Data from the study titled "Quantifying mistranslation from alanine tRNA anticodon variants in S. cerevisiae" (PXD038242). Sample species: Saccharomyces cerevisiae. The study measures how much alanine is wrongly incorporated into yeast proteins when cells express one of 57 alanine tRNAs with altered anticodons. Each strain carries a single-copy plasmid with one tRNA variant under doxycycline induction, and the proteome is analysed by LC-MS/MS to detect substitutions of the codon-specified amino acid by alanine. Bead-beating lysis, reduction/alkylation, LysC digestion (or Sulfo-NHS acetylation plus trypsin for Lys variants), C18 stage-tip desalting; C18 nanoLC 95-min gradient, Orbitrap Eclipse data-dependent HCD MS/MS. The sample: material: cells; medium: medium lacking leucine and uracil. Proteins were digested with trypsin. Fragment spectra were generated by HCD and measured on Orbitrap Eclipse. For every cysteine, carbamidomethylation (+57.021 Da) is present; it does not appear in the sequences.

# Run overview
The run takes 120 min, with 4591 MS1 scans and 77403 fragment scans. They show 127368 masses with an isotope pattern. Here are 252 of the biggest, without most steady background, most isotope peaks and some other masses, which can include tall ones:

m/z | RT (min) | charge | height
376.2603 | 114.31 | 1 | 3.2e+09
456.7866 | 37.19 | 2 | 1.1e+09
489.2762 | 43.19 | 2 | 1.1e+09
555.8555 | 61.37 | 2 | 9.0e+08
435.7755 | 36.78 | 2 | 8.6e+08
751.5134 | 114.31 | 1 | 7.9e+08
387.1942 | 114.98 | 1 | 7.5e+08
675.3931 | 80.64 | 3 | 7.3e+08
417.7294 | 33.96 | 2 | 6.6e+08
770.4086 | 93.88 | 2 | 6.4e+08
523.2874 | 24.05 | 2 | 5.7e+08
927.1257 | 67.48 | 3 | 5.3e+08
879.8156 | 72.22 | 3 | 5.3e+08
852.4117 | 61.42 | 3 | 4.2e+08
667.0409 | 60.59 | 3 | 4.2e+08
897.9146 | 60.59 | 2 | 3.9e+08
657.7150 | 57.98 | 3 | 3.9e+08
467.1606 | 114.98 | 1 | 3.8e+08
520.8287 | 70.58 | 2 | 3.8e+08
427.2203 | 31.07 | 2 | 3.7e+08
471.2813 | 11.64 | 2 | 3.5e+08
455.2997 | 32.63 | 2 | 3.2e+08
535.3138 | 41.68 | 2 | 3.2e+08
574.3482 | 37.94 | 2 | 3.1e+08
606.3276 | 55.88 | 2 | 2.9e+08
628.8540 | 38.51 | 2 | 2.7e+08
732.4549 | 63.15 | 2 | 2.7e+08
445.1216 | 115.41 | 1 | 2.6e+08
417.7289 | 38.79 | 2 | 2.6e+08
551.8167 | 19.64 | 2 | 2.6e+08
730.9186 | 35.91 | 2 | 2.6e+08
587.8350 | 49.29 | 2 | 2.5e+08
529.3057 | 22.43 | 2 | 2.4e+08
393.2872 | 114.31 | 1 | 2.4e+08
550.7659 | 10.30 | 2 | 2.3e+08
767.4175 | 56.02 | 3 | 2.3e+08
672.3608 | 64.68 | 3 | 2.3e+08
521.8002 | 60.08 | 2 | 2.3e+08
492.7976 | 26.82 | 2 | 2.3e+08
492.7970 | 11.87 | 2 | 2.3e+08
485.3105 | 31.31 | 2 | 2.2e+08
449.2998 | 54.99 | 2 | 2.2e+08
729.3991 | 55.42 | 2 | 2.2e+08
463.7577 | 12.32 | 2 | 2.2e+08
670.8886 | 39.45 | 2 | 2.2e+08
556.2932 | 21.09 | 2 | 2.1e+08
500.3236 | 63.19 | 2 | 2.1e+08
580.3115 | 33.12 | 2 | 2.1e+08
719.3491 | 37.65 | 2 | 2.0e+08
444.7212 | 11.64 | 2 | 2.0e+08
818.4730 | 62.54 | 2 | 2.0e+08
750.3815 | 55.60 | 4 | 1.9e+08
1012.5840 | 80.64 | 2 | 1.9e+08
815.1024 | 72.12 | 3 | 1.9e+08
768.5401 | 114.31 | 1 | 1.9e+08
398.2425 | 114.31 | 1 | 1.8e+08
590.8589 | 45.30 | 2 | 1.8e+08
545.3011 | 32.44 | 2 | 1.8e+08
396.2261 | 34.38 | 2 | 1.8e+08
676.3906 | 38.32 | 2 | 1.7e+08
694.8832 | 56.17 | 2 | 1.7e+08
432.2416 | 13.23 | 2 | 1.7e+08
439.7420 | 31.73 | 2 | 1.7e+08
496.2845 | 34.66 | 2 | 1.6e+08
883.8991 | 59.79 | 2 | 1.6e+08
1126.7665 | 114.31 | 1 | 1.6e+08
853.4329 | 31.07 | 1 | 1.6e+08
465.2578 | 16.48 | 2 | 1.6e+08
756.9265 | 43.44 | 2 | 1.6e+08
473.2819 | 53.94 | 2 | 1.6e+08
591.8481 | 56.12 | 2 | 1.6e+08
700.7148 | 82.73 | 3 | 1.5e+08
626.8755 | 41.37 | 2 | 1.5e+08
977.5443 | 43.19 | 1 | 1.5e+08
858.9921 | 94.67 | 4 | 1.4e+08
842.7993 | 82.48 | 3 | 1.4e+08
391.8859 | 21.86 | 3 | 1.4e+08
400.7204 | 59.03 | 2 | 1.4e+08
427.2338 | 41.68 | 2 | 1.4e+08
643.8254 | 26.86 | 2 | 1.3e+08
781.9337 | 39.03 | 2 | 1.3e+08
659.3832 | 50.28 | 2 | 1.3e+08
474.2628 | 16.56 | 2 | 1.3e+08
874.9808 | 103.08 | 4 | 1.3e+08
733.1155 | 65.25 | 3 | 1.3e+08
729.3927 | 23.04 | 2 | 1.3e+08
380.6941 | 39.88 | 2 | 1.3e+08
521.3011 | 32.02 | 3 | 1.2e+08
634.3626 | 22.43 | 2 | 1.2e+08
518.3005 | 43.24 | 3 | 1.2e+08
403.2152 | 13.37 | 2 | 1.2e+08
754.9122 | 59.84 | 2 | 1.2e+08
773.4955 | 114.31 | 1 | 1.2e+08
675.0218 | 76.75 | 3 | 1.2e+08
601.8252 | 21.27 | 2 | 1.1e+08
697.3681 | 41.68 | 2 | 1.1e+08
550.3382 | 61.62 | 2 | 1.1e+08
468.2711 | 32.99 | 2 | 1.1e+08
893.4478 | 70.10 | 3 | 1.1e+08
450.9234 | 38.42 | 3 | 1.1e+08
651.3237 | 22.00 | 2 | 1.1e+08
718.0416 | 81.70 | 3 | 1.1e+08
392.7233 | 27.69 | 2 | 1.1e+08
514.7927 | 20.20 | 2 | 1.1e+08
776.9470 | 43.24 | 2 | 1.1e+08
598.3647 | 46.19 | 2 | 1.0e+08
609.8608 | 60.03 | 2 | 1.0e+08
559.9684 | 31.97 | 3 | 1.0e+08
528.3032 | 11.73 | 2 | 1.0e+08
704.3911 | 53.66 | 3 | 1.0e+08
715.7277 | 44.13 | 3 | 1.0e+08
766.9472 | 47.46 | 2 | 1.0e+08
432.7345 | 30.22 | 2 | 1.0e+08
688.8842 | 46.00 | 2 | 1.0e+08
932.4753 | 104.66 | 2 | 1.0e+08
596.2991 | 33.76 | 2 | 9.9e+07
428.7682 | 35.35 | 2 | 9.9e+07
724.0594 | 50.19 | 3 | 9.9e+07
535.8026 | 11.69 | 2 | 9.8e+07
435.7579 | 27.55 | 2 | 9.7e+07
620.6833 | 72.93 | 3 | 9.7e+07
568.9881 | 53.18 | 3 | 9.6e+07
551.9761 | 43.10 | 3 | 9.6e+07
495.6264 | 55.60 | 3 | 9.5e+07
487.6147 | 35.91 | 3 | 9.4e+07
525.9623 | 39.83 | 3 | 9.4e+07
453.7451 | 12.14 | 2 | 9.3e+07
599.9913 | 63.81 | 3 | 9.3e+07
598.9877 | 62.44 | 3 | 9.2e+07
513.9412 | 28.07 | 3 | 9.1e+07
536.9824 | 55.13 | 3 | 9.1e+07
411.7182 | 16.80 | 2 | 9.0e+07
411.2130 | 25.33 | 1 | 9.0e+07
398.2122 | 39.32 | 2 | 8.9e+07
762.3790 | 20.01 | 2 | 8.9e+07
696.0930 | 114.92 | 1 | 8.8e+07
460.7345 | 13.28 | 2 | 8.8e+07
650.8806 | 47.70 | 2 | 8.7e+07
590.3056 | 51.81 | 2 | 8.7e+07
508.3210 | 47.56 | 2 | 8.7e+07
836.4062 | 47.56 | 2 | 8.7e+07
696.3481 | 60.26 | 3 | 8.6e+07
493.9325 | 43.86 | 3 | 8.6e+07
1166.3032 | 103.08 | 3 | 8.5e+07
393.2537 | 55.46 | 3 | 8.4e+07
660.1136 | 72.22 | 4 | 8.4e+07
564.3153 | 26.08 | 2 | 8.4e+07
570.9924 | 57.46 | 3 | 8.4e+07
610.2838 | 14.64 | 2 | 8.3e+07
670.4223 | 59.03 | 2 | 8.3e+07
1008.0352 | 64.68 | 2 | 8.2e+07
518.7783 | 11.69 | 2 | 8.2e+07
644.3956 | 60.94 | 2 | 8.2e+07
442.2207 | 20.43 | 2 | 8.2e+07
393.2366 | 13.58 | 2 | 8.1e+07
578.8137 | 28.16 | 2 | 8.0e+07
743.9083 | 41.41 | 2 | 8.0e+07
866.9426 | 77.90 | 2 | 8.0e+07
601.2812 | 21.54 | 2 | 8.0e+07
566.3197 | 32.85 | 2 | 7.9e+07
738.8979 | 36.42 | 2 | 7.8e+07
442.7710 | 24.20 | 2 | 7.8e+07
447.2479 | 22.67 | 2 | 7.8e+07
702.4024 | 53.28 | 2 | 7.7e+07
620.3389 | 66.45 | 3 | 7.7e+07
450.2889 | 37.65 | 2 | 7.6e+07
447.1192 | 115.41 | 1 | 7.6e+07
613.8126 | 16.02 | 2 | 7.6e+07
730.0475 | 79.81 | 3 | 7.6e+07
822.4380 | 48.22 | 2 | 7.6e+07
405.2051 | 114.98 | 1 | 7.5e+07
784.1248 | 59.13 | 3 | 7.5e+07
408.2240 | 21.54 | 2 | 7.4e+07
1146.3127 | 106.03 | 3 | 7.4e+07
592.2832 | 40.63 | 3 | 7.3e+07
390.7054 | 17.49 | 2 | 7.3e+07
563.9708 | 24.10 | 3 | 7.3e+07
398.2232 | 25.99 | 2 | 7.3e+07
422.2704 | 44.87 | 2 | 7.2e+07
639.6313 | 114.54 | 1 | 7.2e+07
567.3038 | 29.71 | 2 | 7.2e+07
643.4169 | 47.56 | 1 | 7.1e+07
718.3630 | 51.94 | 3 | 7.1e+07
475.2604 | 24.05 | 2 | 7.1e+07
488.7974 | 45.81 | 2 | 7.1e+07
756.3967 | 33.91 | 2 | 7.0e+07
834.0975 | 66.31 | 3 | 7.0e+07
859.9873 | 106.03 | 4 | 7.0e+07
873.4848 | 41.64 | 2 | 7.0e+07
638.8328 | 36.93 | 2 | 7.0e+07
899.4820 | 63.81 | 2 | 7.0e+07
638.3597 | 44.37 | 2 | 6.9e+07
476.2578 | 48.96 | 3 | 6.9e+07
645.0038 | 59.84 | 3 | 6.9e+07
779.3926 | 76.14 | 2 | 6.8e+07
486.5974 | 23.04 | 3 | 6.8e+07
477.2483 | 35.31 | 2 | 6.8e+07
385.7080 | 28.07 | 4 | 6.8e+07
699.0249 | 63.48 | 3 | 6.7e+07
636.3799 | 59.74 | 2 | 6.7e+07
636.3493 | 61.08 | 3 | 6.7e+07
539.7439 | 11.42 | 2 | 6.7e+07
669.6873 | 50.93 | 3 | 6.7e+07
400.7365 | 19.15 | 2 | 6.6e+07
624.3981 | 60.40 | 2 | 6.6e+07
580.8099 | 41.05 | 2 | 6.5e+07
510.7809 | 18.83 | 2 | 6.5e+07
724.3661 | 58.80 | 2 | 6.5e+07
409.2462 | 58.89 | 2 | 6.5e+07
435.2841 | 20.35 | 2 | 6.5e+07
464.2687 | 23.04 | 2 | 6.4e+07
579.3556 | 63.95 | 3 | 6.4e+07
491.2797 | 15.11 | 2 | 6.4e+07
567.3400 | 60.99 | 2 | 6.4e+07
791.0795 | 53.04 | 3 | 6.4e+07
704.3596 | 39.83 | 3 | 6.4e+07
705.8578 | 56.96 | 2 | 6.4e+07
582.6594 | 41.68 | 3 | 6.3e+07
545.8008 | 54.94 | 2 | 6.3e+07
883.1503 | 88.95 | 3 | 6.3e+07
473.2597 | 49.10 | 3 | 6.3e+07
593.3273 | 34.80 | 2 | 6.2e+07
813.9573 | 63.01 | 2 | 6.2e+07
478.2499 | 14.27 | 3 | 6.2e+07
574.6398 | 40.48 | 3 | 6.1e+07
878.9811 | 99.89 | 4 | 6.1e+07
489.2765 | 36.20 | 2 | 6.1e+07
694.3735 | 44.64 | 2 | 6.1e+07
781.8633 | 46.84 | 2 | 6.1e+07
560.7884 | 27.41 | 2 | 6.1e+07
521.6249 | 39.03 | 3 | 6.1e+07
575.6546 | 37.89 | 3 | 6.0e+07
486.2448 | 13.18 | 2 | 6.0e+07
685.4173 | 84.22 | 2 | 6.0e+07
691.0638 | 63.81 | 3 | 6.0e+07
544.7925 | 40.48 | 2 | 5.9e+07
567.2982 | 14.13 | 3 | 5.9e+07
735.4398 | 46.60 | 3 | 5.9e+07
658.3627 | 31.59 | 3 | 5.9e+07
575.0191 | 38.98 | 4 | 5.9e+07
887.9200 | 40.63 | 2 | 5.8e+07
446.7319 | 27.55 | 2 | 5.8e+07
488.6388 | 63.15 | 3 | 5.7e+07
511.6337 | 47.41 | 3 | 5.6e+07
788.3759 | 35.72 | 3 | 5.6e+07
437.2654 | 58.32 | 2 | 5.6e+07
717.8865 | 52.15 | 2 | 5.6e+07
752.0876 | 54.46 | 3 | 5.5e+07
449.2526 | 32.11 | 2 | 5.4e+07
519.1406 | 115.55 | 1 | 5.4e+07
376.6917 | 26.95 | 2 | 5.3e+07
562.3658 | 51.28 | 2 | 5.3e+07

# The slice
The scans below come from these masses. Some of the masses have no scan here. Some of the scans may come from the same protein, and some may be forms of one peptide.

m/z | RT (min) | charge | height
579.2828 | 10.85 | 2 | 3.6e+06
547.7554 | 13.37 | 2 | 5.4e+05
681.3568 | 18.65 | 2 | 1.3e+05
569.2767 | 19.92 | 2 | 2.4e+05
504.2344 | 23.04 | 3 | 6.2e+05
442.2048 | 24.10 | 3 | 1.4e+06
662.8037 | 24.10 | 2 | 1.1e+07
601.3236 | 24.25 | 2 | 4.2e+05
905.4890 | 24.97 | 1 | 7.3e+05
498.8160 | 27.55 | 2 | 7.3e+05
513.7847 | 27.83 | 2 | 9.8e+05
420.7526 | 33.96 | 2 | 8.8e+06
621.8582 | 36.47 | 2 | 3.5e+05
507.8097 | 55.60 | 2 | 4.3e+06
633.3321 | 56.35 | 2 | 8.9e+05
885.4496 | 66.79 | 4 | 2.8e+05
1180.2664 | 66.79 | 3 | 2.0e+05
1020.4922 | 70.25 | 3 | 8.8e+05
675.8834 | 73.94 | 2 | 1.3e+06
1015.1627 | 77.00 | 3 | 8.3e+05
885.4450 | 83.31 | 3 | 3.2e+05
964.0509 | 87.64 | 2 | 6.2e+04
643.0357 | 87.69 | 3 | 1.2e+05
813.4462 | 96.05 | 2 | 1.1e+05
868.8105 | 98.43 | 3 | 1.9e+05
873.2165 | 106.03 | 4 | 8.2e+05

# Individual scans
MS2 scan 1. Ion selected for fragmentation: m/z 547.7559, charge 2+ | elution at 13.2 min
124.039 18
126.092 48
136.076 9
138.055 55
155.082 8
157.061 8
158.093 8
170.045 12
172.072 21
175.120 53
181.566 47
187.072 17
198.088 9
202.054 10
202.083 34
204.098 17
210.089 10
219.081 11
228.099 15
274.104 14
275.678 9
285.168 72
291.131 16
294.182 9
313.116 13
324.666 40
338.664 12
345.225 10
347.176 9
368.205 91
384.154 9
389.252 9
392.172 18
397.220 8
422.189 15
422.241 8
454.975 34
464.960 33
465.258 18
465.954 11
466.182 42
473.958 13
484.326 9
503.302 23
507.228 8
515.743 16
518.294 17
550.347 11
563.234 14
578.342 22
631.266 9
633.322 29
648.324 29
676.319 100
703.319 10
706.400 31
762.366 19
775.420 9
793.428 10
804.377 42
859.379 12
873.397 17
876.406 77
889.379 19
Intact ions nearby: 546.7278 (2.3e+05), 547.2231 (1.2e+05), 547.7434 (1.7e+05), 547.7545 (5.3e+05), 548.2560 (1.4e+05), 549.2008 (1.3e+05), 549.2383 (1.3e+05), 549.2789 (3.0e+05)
Matched peaks: 204.098 y2; 291.131 y3; 285.168 b2; 466.182 b3; 563.234 b4; 676.319 b5; 338.664 b5^2; 804.377 b6; 187.072 y2-NH3; 274.104 y3-NH3; 368.205 b3-H3PO4; 465.258 b4-H3PO4; 578.342 b5-H3PO4; 706.400 b6-H3PO4; 793.428 b7-H3PO4; 873.397 b7-H2O; 397.220 b7-H3PO4^2; 648.324 a5
Proposed sequence: RQT(+79.97)PLQSNA, 99%
Source protein: General negative regulator of transcription subunit 1 (CDC39, P25655)

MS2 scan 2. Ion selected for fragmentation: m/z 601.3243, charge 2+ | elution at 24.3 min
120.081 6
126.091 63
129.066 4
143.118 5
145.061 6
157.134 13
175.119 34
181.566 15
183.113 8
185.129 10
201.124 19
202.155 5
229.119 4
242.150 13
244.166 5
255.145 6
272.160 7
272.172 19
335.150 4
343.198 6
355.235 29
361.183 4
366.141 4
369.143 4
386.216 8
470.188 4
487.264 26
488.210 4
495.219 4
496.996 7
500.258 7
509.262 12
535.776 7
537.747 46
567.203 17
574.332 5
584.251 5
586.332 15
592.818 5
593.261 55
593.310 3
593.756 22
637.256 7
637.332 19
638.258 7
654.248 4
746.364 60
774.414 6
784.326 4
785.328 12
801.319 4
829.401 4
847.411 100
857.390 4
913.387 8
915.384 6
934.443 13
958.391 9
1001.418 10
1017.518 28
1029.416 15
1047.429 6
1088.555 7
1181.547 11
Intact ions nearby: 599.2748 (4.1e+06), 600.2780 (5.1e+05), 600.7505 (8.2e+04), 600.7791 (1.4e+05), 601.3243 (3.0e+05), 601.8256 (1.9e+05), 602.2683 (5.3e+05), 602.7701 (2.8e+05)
Matched peaks: 175.119 y1; 272.172 y2; 386.216 y3; 487.264 y4; 586.332 y5; 746.364 y6; 847.411 y7; 1017.518 y8; 509.262 y8^2; 1088.555 y9; 185.129 b2; 355.235 b3; 255.145 y2-NH3; 829.401 y7-H2O; 500.258 y8-H2O^2; 535.776 y9-H2O^2; 157.134 a2; 183.113 int VT-H2O; 201.124 int VT; 242.150 int AK(+42.01); 244.166 int K(+42.01)T-CO; 272.160 int K(+42.01)T; 343.198 int AK(+42.01)T; 126.091 imm. K(ac)-NH3; 143.118 imm. K(ac)
Proposed sequence: LAK(+42.01)TCVTNPR, 99%
Source protein: tRNA (uracil(54)-C(5))-methyltransferase (TRM2, P33753)

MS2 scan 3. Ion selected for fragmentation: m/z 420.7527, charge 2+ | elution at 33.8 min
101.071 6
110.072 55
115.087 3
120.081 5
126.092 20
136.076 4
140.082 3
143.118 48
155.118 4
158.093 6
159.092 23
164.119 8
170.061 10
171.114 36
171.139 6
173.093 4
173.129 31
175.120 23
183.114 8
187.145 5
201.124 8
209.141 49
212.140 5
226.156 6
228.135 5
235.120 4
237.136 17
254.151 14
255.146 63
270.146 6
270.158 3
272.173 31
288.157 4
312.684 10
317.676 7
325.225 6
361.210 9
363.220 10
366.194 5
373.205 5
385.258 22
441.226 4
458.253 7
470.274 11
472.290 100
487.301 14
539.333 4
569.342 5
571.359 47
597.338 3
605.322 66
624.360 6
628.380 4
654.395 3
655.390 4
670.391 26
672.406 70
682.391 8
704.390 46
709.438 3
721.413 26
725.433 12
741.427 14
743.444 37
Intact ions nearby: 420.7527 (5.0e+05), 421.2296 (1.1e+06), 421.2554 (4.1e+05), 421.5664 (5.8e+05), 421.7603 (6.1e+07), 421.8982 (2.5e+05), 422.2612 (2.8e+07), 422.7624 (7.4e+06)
Matched peaks: none
Proposed sequence: no reliable match

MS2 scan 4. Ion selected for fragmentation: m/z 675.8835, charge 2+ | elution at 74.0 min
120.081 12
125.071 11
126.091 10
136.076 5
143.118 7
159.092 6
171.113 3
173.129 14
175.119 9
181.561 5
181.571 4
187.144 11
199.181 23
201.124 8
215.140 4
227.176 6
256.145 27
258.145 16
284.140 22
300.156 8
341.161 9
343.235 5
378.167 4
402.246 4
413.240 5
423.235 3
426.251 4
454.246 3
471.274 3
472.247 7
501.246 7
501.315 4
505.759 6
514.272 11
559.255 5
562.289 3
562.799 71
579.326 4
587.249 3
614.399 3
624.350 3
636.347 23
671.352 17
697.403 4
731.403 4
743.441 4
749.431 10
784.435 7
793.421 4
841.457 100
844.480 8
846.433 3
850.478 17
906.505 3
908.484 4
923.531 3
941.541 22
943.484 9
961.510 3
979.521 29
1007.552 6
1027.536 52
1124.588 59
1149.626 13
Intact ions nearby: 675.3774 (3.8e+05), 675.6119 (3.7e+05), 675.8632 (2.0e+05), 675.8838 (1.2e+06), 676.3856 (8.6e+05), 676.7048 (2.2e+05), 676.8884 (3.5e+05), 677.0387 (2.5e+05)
Matched peaks: 175.119 y1; 501.246 y3; 671.352 y4; 784.435 y5; 841.457 y6; 1027.536 y7; 514.272 y7^2; 1124.588 y8; 562.799 y8^2; 227.176 b2; 505.759 y7-NH3^2; 199.181 a2; 171.113 int GI; 256.145 int PW-CO; 284.140 int PW; 341.161 int PWG; 454.246 int IPWG; 624.350 int PWGIK(+42.01); 126.091 imm. K(ac)-NH3; 136.076 imm. Y; 143.118 imm. K(ac); 159.092 imm. W
Proposed sequence: LIPWGIK(+42.01)YYR, 99%
Source protein: Rhomboid-type serine protease 2 (RBD2, Q12270)

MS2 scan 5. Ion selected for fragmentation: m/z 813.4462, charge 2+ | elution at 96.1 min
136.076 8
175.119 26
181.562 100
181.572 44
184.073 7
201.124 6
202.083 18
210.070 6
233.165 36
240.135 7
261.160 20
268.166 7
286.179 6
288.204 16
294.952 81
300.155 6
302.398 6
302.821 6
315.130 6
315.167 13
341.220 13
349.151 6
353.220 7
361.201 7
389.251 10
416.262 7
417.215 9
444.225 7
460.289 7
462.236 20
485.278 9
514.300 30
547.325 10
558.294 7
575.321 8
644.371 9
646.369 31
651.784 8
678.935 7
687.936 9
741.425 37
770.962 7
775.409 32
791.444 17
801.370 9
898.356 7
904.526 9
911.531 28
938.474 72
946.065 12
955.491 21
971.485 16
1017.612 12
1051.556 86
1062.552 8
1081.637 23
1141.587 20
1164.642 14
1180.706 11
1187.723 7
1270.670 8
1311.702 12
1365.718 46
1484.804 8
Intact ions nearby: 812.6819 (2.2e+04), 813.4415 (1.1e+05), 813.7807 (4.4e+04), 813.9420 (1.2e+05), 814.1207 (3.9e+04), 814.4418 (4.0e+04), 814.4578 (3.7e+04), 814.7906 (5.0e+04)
Matched peaks: 175.119 y1; 288.204 y2; 389.251 y3; 460.289 y4; 646.369 y5; 775.409 y6; 938.474 y7; 1051.556 y8; 1164.642 y9; 1365.718 y11; 261.160 b2; 462.236 b4; 575.321 b5; 444.225 b4-H2O; 558.294 b5-NH3; 233.165 a2; 547.325 a5; 268.166 int ATI-H2O; 286.179 int ATI; 315.167 int SNI; 341.220 int NIL; 349.151 int FSN; 136.076 imm. Y
Proposed sequence: LFSNILYEWATIR, 90%
Source protein: General negative regulator of transcription subunit 1 (CDC39, P25655)

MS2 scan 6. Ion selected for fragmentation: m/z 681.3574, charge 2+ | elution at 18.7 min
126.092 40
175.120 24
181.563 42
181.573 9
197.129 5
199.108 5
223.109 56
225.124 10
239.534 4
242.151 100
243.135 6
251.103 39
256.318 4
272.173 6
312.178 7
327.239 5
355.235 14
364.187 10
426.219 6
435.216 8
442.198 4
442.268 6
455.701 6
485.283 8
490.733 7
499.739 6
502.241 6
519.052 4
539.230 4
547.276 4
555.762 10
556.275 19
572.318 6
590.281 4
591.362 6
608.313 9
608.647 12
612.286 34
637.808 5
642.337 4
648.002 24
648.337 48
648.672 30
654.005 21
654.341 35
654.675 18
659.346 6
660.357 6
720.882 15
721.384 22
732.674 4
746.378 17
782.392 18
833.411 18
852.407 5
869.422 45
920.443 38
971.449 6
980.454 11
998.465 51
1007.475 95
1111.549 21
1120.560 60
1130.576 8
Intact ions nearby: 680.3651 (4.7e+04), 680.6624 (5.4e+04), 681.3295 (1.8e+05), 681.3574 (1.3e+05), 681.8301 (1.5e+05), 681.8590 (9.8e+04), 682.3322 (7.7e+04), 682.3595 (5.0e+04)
Matched peaks: 175.120 y1; 485.283 y4; 572.318 y5; 659.346 y6; 746.378 y7; 833.411 y8; 920.443 y9; 1007.475 y10; 1120.560 y11; 242.151 b2; 355.235 b3; 442.268 b4; 225.124 b2-NH3; 327.239 a3; 126.092 imm. K(ac)-NH3
Proposed sequence: AK(+42.01)ISSSSSSPNVR, 95%
Source protein: Protein HOS4 (HOS4, P40480)

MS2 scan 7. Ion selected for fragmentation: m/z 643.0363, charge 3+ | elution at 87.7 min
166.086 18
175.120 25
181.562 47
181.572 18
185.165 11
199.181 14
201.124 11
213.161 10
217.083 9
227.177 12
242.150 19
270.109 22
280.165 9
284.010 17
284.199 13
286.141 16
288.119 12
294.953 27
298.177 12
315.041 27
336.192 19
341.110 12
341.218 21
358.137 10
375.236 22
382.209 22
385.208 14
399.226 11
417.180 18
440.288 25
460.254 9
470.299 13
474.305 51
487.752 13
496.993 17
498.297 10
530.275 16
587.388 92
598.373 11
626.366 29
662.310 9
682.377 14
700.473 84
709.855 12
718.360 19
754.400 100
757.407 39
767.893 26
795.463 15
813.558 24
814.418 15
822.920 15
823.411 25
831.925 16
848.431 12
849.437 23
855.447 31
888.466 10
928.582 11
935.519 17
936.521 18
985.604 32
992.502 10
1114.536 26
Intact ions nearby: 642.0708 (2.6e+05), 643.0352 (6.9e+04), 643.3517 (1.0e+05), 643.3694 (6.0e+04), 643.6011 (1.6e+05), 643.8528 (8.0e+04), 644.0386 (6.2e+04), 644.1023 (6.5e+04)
Matched peaks: 175.120 y1; 375.236 y3; 474.305 y4; 587.388 y5; 700.473 y6; 813.558 y7; 928.582 y8; 985.604 y9; 341.218 b2; 440.288 b3; 626.366 b4; 757.407 b5; 1114.536 b9; 598.373 a4; 286.141 int GDI; 358.137 int GQGD; 399.226 int GDII
Proposed sequence: K(+42.01)K(+42.01)VWMGQGDIILVSLR, 85%
Source protein: Eukaryotic translation initiation factor 1A (TIF11, P38912)

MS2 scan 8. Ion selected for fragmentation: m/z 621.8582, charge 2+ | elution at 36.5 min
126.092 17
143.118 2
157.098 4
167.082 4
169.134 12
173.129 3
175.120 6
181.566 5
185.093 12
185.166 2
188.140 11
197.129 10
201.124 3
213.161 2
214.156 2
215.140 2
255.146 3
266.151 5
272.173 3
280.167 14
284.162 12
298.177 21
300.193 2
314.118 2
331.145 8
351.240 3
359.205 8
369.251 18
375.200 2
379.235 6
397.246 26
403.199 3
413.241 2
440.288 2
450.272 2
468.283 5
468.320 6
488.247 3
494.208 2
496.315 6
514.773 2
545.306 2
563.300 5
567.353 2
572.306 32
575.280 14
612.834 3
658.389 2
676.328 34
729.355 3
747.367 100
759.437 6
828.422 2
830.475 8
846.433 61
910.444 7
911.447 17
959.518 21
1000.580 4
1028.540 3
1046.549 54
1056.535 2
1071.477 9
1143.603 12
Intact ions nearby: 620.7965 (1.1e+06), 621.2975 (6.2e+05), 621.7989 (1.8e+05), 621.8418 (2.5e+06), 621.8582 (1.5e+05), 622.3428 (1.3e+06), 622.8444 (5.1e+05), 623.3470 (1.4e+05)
Matched peaks: 175.120 y1; 545.306 y4; 658.389 y5; 759.437 y6; 830.475 y7; 1000.580 y8; 413.241 b3; 284.162 b5-H2O^2; 215.140 a2; 126.092 imm. K(ac)-NH3; 143.118 imm. K(ac)
Proposed sequence: LEK(+42.01)ATLEK(+42.01)AR, 40%
Source protein: Protein HOS4 (HOS4, P40480), if the peptide is right

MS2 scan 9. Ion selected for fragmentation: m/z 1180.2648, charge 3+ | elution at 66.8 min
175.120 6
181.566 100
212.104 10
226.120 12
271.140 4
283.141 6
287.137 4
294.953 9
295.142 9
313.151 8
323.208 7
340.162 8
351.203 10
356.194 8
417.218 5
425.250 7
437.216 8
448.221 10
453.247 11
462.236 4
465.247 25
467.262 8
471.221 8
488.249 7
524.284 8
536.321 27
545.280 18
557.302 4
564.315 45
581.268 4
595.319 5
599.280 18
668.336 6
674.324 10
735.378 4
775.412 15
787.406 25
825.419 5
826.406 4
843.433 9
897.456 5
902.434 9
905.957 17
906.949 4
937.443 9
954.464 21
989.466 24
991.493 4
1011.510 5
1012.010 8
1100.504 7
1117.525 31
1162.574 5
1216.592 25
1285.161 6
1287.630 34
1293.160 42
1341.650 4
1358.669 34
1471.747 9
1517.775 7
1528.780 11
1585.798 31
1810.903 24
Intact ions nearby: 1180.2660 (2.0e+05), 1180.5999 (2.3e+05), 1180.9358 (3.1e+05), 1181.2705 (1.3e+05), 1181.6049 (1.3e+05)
Matched peaks: 175.120 y1; 417.218 y3; 545.280 y4; 674.324 y5; 787.406 y6; 902.434 y7; 989.466 y8; 1117.525 y9; 1216.592 y10; 1287.630 y11; 1358.669 y12; 1471.747 y13; 1528.780 y14; 1585.798 y15; 1810.903 y17; 905.957 y17^2; 1011.510 y19^2; 1293.160 y25^2; 356.194 b3; 453.247 b4; 668.336 b6; 826.406 b8; 954.464 b9; 1517.775 b15; 1100.504 y9-NH3; 1341.650 y12-NH3; 937.443 b9-NH3; 425.250 a4; 212.104 int PN; 226.120 int QP; 271.140 int GVN; 283.141 int PQG; 287.137 int QSA; 295.142 int QPS-H2O; 313.151 int QPS; 340.162 int NQP; 351.203 int PPGV; 437.216 int PNPQ; 465.247 int PPGVN; 467.262 int PGVNV; 471.221 int PSQSA; 524.284 int PQGGIA; 564.315 int PPGVNV; 599.280 int PSQSAQ; 1012.010 y19^2 13C
Proposed sequence: LNQPSQSAQPPGVNVPNPQGGIAAVQSDLEQNQR, 99%
Source protein: General negative regulator of transcription subunit 1 (CDC39, P25655)

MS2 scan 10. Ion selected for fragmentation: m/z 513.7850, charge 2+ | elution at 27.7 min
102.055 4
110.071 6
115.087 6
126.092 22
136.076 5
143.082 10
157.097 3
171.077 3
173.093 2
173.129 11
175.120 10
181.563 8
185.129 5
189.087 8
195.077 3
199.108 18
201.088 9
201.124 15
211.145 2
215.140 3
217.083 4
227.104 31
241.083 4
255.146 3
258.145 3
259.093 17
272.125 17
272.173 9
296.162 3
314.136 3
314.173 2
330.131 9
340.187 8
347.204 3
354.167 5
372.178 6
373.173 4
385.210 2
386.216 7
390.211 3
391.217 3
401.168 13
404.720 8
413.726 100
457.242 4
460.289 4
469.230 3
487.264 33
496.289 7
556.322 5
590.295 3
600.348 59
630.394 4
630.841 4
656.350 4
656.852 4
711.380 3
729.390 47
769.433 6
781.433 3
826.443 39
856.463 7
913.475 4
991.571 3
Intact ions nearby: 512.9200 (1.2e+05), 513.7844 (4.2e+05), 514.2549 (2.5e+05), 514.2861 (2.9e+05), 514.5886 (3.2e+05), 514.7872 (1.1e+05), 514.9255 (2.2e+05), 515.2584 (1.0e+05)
Matched peaks: 175.120 y1; 272.173 y2; 386.216 y3; 487.264 y4; 600.348 y5; 729.390 y6; 826.443 y7; 413.726 y7^2; 913.475 y8; 457.242 y8^2; 201.124 b2; 255.146 y2-NH3; 711.380 y6-H2O; 404.720 y7-H2O^2; 173.129 a2; 199.108 int PE-CO; 215.140 int IT; 227.104 int PE; 314.136 int SPE; 340.187 int PEI; 102.055 imm. E
Proposed sequence: LSPEITNPR, 99%
Source protein: Kynurenine formamidase (BNA7, Q04066)

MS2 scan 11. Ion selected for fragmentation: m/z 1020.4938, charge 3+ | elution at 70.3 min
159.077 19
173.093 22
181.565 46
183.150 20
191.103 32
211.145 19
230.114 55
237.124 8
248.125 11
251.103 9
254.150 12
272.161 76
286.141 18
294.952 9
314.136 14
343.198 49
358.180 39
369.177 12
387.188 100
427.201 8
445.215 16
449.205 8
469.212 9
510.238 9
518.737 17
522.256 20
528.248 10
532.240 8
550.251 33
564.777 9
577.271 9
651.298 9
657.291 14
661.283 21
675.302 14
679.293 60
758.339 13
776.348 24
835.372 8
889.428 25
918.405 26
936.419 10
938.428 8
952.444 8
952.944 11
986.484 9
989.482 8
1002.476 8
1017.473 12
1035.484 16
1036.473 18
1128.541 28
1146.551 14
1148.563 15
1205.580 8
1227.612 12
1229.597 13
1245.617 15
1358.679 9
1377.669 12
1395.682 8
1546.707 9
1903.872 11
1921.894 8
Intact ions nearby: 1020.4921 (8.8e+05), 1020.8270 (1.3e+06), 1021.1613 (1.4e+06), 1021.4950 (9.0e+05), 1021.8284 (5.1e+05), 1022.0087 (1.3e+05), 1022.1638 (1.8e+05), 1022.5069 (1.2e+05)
Matched peaks: 191.103 y2; 248.125 y3; 1395.682 y14; 272.161 b2; 387.188 b3; 550.251 b4; 679.293 b5; 776.348 b6; 889.428 b7; 445.215 b7^2; 1036.473 b8; 518.737 b8^2; 173.093 y2-H2O; 230.114 y3-H2O; 343.198 y4-H2O; 1377.669 y14-H2O; 254.150 b2-H2O; 369.177 b3-H2O; 532.240 b4-H2O; 661.283 b5-H2O; 758.339 b6-H2O; 522.256 a4; 651.298 a5; 159.077 int GT; 183.150 int PL-CO; 211.145 int PL; 286.141 int K(+42.01)D; 358.180 int PLM(+15.99); 449.205 int K(+42.01)DY; 577.271 int PLHND; 675.302 int PLM(+15.99)STE
Proposed sequence: TK(+42.01)DYEPLM(+15.99)STETPLPLHNDNSGTVLGTA, 75% or (+42.01)-TKDYEPLM(+15.99)STETPLPLHNDNSGTVLGTA, 15%
Source protein: Rhomboid-type serine protease 2 (RBD2, Q12270)

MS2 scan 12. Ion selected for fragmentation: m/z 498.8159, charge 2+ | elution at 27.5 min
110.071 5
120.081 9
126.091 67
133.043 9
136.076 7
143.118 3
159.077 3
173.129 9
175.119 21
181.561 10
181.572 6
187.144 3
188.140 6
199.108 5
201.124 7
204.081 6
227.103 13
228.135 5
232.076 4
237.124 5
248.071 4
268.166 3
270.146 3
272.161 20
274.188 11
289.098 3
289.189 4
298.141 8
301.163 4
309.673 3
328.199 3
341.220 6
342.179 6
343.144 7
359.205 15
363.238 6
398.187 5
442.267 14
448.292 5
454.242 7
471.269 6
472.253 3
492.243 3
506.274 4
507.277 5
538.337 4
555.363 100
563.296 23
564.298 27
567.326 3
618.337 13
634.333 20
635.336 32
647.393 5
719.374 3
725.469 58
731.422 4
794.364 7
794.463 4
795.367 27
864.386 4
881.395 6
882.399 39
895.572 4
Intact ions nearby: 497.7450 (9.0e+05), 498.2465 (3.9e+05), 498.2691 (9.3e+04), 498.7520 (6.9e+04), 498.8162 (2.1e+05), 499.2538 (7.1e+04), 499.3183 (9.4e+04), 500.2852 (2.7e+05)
Matched peaks: 175.119 y1; 555.363 y4; 725.469 y5; 363.238 y5^2; 895.572 y6; 448.292 y6^2; 272.161 b2; 442.267 b3; 538.337 y4-NH3; 126.091 imm. K(ac)-NH3; 143.118 imm. K(ac)
Proposed sequence: TK(+42.01)K(+42.01)PK(+42.01)LR, 90%
Source protein: tRNA (uracil(54)-C(5))-methyltransferase (TRM2, P33753)

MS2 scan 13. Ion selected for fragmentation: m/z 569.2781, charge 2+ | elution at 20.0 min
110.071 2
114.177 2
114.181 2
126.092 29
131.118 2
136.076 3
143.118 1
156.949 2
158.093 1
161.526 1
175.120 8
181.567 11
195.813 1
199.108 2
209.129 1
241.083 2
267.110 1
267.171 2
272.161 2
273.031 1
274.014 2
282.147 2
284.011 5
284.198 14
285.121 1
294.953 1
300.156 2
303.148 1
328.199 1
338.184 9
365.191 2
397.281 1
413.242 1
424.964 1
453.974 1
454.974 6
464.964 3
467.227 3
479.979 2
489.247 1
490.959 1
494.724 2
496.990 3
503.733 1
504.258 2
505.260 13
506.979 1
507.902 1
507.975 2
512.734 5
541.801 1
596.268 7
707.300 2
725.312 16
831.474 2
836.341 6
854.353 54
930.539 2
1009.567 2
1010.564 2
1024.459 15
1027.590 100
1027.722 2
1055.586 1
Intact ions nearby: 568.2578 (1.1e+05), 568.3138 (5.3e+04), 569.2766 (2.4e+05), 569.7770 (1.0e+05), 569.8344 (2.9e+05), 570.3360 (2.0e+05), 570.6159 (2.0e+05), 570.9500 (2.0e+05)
Matched peaks: 175.120 y1; 338.184 y2; 467.227 y3; 596.268 y4; 725.312 y5; 854.353 y6; 1024.459 y7; 512.734 y7^2; 284.198 b2; 413.242 b3; 158.093 y1-NH3; 707.300 y5-H2O; 836.341 y6-H2O; 503.733 y7-H2O^2; 267.171 b2-NH3; 126.092 imm. K(ac)-NH3; 136.076 imm. Y; 143.118 imm. K(ac)
Proposed sequence: LK(+42.01)EEEEYR, 99%
Source protein: Protein HOS4 (HOS4, P40480)

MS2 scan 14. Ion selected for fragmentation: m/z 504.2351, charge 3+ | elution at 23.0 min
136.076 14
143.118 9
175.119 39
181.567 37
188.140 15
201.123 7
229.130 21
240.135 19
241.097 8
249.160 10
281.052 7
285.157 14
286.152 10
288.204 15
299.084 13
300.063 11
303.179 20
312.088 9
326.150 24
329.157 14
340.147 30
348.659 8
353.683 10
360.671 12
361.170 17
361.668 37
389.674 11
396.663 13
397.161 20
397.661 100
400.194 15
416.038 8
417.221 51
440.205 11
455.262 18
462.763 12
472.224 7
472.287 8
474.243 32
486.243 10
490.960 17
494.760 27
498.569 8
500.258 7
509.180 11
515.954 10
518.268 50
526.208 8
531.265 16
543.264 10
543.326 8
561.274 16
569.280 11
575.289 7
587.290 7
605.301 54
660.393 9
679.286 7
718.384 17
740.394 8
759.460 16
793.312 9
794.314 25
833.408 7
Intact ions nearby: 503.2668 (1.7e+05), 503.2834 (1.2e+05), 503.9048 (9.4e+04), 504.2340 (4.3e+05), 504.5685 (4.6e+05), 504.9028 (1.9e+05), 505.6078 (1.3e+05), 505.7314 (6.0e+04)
Matched peaks: none
Proposed sequence: no peptide assigned

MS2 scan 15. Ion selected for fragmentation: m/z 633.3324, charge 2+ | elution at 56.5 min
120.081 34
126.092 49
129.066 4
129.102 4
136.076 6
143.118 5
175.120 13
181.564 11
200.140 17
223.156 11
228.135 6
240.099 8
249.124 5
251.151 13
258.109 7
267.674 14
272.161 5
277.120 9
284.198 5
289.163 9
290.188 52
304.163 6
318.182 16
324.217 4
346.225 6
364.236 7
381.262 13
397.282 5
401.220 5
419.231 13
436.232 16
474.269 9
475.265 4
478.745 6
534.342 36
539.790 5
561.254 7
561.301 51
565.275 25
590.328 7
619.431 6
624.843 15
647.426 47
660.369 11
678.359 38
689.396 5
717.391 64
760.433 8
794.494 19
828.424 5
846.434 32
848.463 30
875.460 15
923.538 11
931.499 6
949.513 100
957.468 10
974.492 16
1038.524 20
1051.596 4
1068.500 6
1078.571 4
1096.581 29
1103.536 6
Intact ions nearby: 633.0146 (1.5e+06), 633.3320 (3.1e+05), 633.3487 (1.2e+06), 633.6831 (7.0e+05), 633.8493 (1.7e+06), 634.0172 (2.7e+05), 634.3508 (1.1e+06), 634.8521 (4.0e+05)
Matched peaks: 175.120 y1; 590.328 y5; 689.396 y6; 760.433 y7; 875.460 y8; 1038.524 y9; 228.135 b2; 200.140 a2; 136.076 imm. Y
Proposed sequence: NLYDAVSNITR, 90%
Source protein: Kynurenine formamidase (BNA7, Q04066)

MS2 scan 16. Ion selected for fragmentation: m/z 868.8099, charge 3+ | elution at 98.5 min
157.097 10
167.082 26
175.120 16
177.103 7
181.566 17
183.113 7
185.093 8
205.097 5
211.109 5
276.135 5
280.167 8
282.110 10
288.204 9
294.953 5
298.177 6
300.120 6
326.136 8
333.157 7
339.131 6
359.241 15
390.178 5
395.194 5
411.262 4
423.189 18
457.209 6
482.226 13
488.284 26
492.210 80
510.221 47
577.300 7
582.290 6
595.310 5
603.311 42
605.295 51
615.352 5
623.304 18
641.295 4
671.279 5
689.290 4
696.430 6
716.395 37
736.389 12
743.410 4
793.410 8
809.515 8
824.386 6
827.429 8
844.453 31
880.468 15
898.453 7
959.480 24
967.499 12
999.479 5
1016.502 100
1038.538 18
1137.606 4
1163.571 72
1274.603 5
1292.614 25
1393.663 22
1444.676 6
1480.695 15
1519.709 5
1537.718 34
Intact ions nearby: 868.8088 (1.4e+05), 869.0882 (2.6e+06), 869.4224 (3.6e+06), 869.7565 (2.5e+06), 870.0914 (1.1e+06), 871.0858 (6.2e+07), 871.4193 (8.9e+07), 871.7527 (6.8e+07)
Matched peaks: 175.120 y1; 880.468 y7; 967.499 y8; 1038.538 y9; 1137.606 y10; 898.453 y16^2; 696.430 b6; 809.515 b7
Proposed sequence: LVAEK(+42.01)LLPPFDTTVASPLQFGYR, 85% or (+42.01)-LVAEKLLPPFDTTVASPLQFGYR, 5%
Source protein: tRNA (uracil(54)-C(5))-methyltransferase (TRM2, P33753)

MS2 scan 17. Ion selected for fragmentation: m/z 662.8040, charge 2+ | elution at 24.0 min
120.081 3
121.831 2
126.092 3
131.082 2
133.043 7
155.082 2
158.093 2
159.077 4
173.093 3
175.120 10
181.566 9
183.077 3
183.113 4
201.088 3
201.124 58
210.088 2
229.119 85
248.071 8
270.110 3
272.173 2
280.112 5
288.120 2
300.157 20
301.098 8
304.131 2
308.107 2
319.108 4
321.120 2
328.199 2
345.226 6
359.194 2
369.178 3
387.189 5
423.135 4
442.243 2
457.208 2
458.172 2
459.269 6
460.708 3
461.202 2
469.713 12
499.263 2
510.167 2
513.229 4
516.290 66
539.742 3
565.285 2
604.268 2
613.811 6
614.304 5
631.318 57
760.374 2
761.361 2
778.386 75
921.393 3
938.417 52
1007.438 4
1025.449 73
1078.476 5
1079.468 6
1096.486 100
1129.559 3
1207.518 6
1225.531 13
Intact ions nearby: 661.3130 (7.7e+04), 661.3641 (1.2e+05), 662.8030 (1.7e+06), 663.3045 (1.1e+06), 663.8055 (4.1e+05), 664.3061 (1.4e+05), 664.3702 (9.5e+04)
Matched peaks: 175.120 y1; 345.226 y2; 459.269 y3; 516.290 y4; 631.318 y5; 778.386 y6; 938.417 y7; 469.713 y7^2; 1025.449 y8; 513.229 y8^2; 1096.486 y9; 1225.531 y10; 229.119 b2; 300.157 b3; 387.189 b4; 158.093 y1-NH3; 328.199 y2-NH3; 442.243 y3-NH3; 499.263 y4-NH3; 760.374 y6-H2O; 761.361 y6-NH3; 921.393 y7-NH3; 460.708 y7-H2O^2; 461.202 y7-NH3^2; 1007.438 y8-H2O; 1078.476 y9-H2O; 1079.468 y9-NH3; 539.742 y9-H2O^2; 1207.518 y10-H2O; 604.268 y10-H2O^2; 369.178 b4-H2O; 201.124 a2; 359.194 a4; 131.082 int AS-CO; 159.077 int AS; 173.093 int EA-CO; 183.077 int EA-H2O; 201.088 int EA; 248.071 int SC; 270.110 int EAS-H2O; 280.112 int CF-CO; 288.120 int EAS; 301.098 int ASC-H2O; 308.107 int CF; 319.108 int ASC; 423.135 int CFD; 457.208 int DGNK(+42.01); 510.167 int SCFD; 120.081 imm. F; 126.092 imm. K(ac)-NH3; 133.043 imm. C(cam)
Proposed sequence: VEASCFDGNK(+42.01)R, 99%
Source protein: Eukaryotic translation initiation factor 1A (TIF11, P38912)

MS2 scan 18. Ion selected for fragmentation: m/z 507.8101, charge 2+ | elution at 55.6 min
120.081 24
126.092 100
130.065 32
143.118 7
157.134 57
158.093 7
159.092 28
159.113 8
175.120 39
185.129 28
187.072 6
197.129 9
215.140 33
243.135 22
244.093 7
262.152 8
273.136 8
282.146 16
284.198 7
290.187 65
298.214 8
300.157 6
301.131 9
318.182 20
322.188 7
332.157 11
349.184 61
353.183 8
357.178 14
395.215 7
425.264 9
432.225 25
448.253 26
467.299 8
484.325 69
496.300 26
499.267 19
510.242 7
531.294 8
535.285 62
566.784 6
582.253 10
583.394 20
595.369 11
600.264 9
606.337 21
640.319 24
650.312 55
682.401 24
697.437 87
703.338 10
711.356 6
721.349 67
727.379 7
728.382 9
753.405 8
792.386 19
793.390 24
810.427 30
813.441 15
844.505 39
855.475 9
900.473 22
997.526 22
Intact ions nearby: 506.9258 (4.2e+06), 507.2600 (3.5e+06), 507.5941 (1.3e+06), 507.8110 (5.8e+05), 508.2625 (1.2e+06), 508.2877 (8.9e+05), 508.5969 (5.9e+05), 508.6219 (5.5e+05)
Matched peaks: 175.120 y1; 484.325 y4; 583.394 y5; 697.437 y6; 844.505 y7; 318.182 b2; 432.225 b3; 531.294 b4; 158.093 y1-NH3; 467.299 y4-NH3; 143.118 a1; 290.187 a2; 120.081 imm. F; 126.092 imm. K(ac)-NH3
Proposed sequence: K(+42.01)FNVPVIR, 99%
Source protein: General negative regulator of transcription subunit 1 (CDC39, P25655)

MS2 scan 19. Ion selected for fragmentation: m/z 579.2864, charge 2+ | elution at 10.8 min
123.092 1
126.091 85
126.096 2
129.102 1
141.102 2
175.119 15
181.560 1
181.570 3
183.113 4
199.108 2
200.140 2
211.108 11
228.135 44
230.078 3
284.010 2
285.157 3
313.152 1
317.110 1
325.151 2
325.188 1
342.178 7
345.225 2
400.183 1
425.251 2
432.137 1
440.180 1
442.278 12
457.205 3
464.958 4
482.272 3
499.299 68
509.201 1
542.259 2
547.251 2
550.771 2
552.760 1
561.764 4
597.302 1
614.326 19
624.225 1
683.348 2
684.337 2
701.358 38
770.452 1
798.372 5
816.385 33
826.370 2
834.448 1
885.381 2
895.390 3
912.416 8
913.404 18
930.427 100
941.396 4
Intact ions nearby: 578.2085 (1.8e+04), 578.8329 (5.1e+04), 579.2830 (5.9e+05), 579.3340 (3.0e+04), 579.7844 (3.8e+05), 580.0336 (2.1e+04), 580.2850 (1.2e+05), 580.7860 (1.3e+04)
Matched peaks: 175.119 y1; 345.225 y2; 442.278 y3; 499.299 y4; 614.326 y5; 701.358 y6; 816.385 y7; 930.427 y8; 550.771 y9^2; 228.135 b2; 342.178 b3; 457.205 b4; 425.251 y3-NH3; 482.272 y4-NH3; 597.302 y5-NH3; 683.348 y6-H2O; 684.337 y6-NH3; 798.372 y7-H2O; 400.183 y7-NH3^2; 912.416 y8-H2O; 913.404 y8-NH3; 542.259 y9-NH3^2; 211.108 b2-NH3; 325.151 b3-NH3; 440.180 b4-NH3; 200.140 a2; 230.078 int ND; 285.157 int K(+42.01)N; 317.110 int NDS; 325.188 int GPK(+42.01); 432.137 int NDSD; 126.091 imm. K(ac)-NH3
Proposed sequence: GK(+42.01)NDSDGPK(+42.01)R, 90%
Source protein: Eukaryotic translation initiation factor 1A (TIF11, P38912)

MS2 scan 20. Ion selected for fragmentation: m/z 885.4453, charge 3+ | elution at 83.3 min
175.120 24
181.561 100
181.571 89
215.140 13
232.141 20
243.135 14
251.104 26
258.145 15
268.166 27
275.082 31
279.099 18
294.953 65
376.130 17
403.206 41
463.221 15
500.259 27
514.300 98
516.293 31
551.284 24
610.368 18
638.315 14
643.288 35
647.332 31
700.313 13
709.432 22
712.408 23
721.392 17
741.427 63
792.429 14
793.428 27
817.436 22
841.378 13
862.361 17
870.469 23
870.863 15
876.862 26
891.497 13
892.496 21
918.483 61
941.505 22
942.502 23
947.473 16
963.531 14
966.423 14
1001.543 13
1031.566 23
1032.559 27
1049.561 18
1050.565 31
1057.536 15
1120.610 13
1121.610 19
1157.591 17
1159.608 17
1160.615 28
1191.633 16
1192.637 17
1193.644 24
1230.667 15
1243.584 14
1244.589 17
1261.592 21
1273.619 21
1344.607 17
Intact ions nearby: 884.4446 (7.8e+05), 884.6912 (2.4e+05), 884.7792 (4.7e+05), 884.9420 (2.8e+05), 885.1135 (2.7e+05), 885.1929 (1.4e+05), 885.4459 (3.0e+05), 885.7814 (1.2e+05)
Matched peaks: 175.120 y1; 232.141 y2; 403.206 y4; 516.293 y5; 647.332 y6; 817.436 y7; 918.483 y8; 1031.566 y9; 1230.667 y11; 243.135 b2; 947.473 b7; 1261.592 b10; 1243.584 b10-H2O; 215.140 a2; 463.221 int YK(+42.01)E; 1244.589 b10-H2O 13C
Proposed sequence: ELIYK(+42.01)EEGQEYAQITK(+42.01)MLGNGR, 75%
Source protein: Eukaryotic translation initiation factor 1A (TIF11, P38912), if the peptide is right

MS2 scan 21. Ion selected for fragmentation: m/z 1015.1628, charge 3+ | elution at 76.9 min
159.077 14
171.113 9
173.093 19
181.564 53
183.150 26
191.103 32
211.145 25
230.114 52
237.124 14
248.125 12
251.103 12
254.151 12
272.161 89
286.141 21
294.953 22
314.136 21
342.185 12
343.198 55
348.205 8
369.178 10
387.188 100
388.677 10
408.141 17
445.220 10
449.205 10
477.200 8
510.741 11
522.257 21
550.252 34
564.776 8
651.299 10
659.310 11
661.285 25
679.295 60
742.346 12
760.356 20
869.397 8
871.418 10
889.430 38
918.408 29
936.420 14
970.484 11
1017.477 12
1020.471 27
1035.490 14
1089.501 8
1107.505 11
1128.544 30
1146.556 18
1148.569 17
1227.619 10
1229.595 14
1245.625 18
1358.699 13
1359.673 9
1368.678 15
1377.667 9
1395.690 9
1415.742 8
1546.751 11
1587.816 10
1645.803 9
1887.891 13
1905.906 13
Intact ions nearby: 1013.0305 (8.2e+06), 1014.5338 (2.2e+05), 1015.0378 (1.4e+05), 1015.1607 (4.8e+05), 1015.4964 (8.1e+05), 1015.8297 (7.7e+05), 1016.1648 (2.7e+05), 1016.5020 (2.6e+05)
Matched peaks: 191.103 y2; 248.125 y3; 1395.690 y14; 272.161 b2; 387.188 b3; 550.252 b4; 679.295 b5; 388.677 b6^2; 889.430 b7; 445.220 b7^2; 1020.471 b8; 510.741 b8^2; 1107.505 b9; 173.093 y2-H2O; 230.114 y3-H2O; 343.198 y4-H2O; 1377.667 y14-H2O; 1587.816 y16-H2O; 254.151 b2-H2O; 369.178 b3-H2O; 661.285 b5-H2O; 871.418 b7-H2O; 1089.501 b9-H2O; 522.257 a4; 651.299 a5; 159.077 int GT; 171.113 int LG; 183.150 int PL-CO; 211.145 int PL; 286.141 int K(+42.01)D; 342.185 int PLM; 348.205 int PLH; 408.141 int DYE; 449.205 int K(+42.01)DY; 659.310 int PLMSTE
Proposed sequence: TK(+42.01)DYEPLMSTETPLPLHNDNSGTVLGTA, 55% or (+42.01)-TKDYEPLMSTETPLPLHNDNSGTVLGTA, 35%
Source protein: Rhomboid-type serine protease 2 (RBD2, Q12270)

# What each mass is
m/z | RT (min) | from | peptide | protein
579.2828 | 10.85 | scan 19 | GK(+42.01)NDSDGPK(+42.01)R | TIF11
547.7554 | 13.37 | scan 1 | RQT(+79.97)PLQSNA | CDC39
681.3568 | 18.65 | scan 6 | AK(+42.01)ISSSSSSPNVR | HOS4
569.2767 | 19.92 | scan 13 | LK(+42.01)EEEEYR | HOS4
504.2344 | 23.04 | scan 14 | unassigned | -
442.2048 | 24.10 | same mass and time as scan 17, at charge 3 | VEASCFDGNK(+42.01)R | TIF11
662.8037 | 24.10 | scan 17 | VEASCFDGNK(+42.01)R | TIF11
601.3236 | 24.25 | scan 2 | LAK(+42.01)TCVTNPR | TRM2
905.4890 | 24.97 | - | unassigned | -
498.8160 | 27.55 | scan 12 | TK(+42.01)K(+42.01)PK(+42.01)LR | TRM2
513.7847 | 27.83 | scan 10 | LSPEITNPR | BNA7
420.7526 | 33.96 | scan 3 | unassigned | -
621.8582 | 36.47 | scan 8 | LEK(+42.01)ATLEK(+42.01)AR (only a guess) | HOS4, if the peptide is right
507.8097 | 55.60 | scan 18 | K(+42.01)FNVPVIR | CDC39
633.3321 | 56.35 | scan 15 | NLYDAVSNITR | BNA7
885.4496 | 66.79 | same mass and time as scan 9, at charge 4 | LNQPSQSAQPPGVNVPNPQGGIAAVQSDLEQNQR | CDC39
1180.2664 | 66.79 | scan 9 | LNQPSQSAQPPGVNVPNPQGGIAAVQSDLEQNQR | CDC39
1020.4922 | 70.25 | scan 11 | TK(+42.01)DYEPLM(+15.99)STETPLPLHNDNSGTVLGTA (site uncertain) | RBD2
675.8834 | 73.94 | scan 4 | LIPWGIK(+42.01)YYR | RBD2
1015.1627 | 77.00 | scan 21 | TK(+42.01)DYEPLMSTETPLPLHNDNSGTVLGTA (site uncertain) | RBD2
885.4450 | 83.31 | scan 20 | ELIYK(+42.01)EEGQEYAQITK(+42.01)MLGNGR (uncertain) | TIF11, if the peptide is right
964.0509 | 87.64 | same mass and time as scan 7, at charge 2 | K(+42.01)K(+42.01)VWMGQGDIILVSLR | TIF11
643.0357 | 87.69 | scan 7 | K(+42.01)K(+42.01)VWMGQGDIILVSLR | TIF11
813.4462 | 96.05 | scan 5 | LFSNILYEWATIR | CDC39
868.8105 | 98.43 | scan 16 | LVAEK(+42.01)LLPPFDTTVASPLQFGYR (site uncertain) | TRM2
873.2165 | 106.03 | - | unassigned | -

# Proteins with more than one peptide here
- Scans 1, 5, 9 and 18: 4 peptides of General negative regulator of transcription subunit 1 (CDC39, P25655). These scans cover residues 1332-1365, 1471-1478, 1695-1707 and 2100-2108 of its 2108 residues.
- Scans 2, 12 and 16: 3 peptides of tRNA (uracil(54)-C(5))-methyltransferase (TRM2, P33753). These scans cover residues 103-109, 281-303 and 431-440 of its 639 residues.
- Scans 4, 11 and 21: 2 peptides of Rhomboid-type serine protease 2 (RBD2, Q12270). These scans cover residues 219-228 and 235-262 of its 262 residues.
- Scans 6 and 13: 2 peptides of Protein HOS4 (HOS4, P40480). These scans cover residues 126-138 and 802-809 of its 1083 residues. Scan 8 may belong here too.
- Scans 7, 17 and 19: 3 peptides of Eukaryotic translation initiation factor 1A (TIF11, P38912). These scans cover residues 15-24, 47-57 and 67-82 of its 153 residues. Scan 20 may belong here too.
- Scans 10 and 15: 2 peptides of Kynurenine formamidase (BNA7, Q04066). These scans cover residues 75-94 of its 261 residues.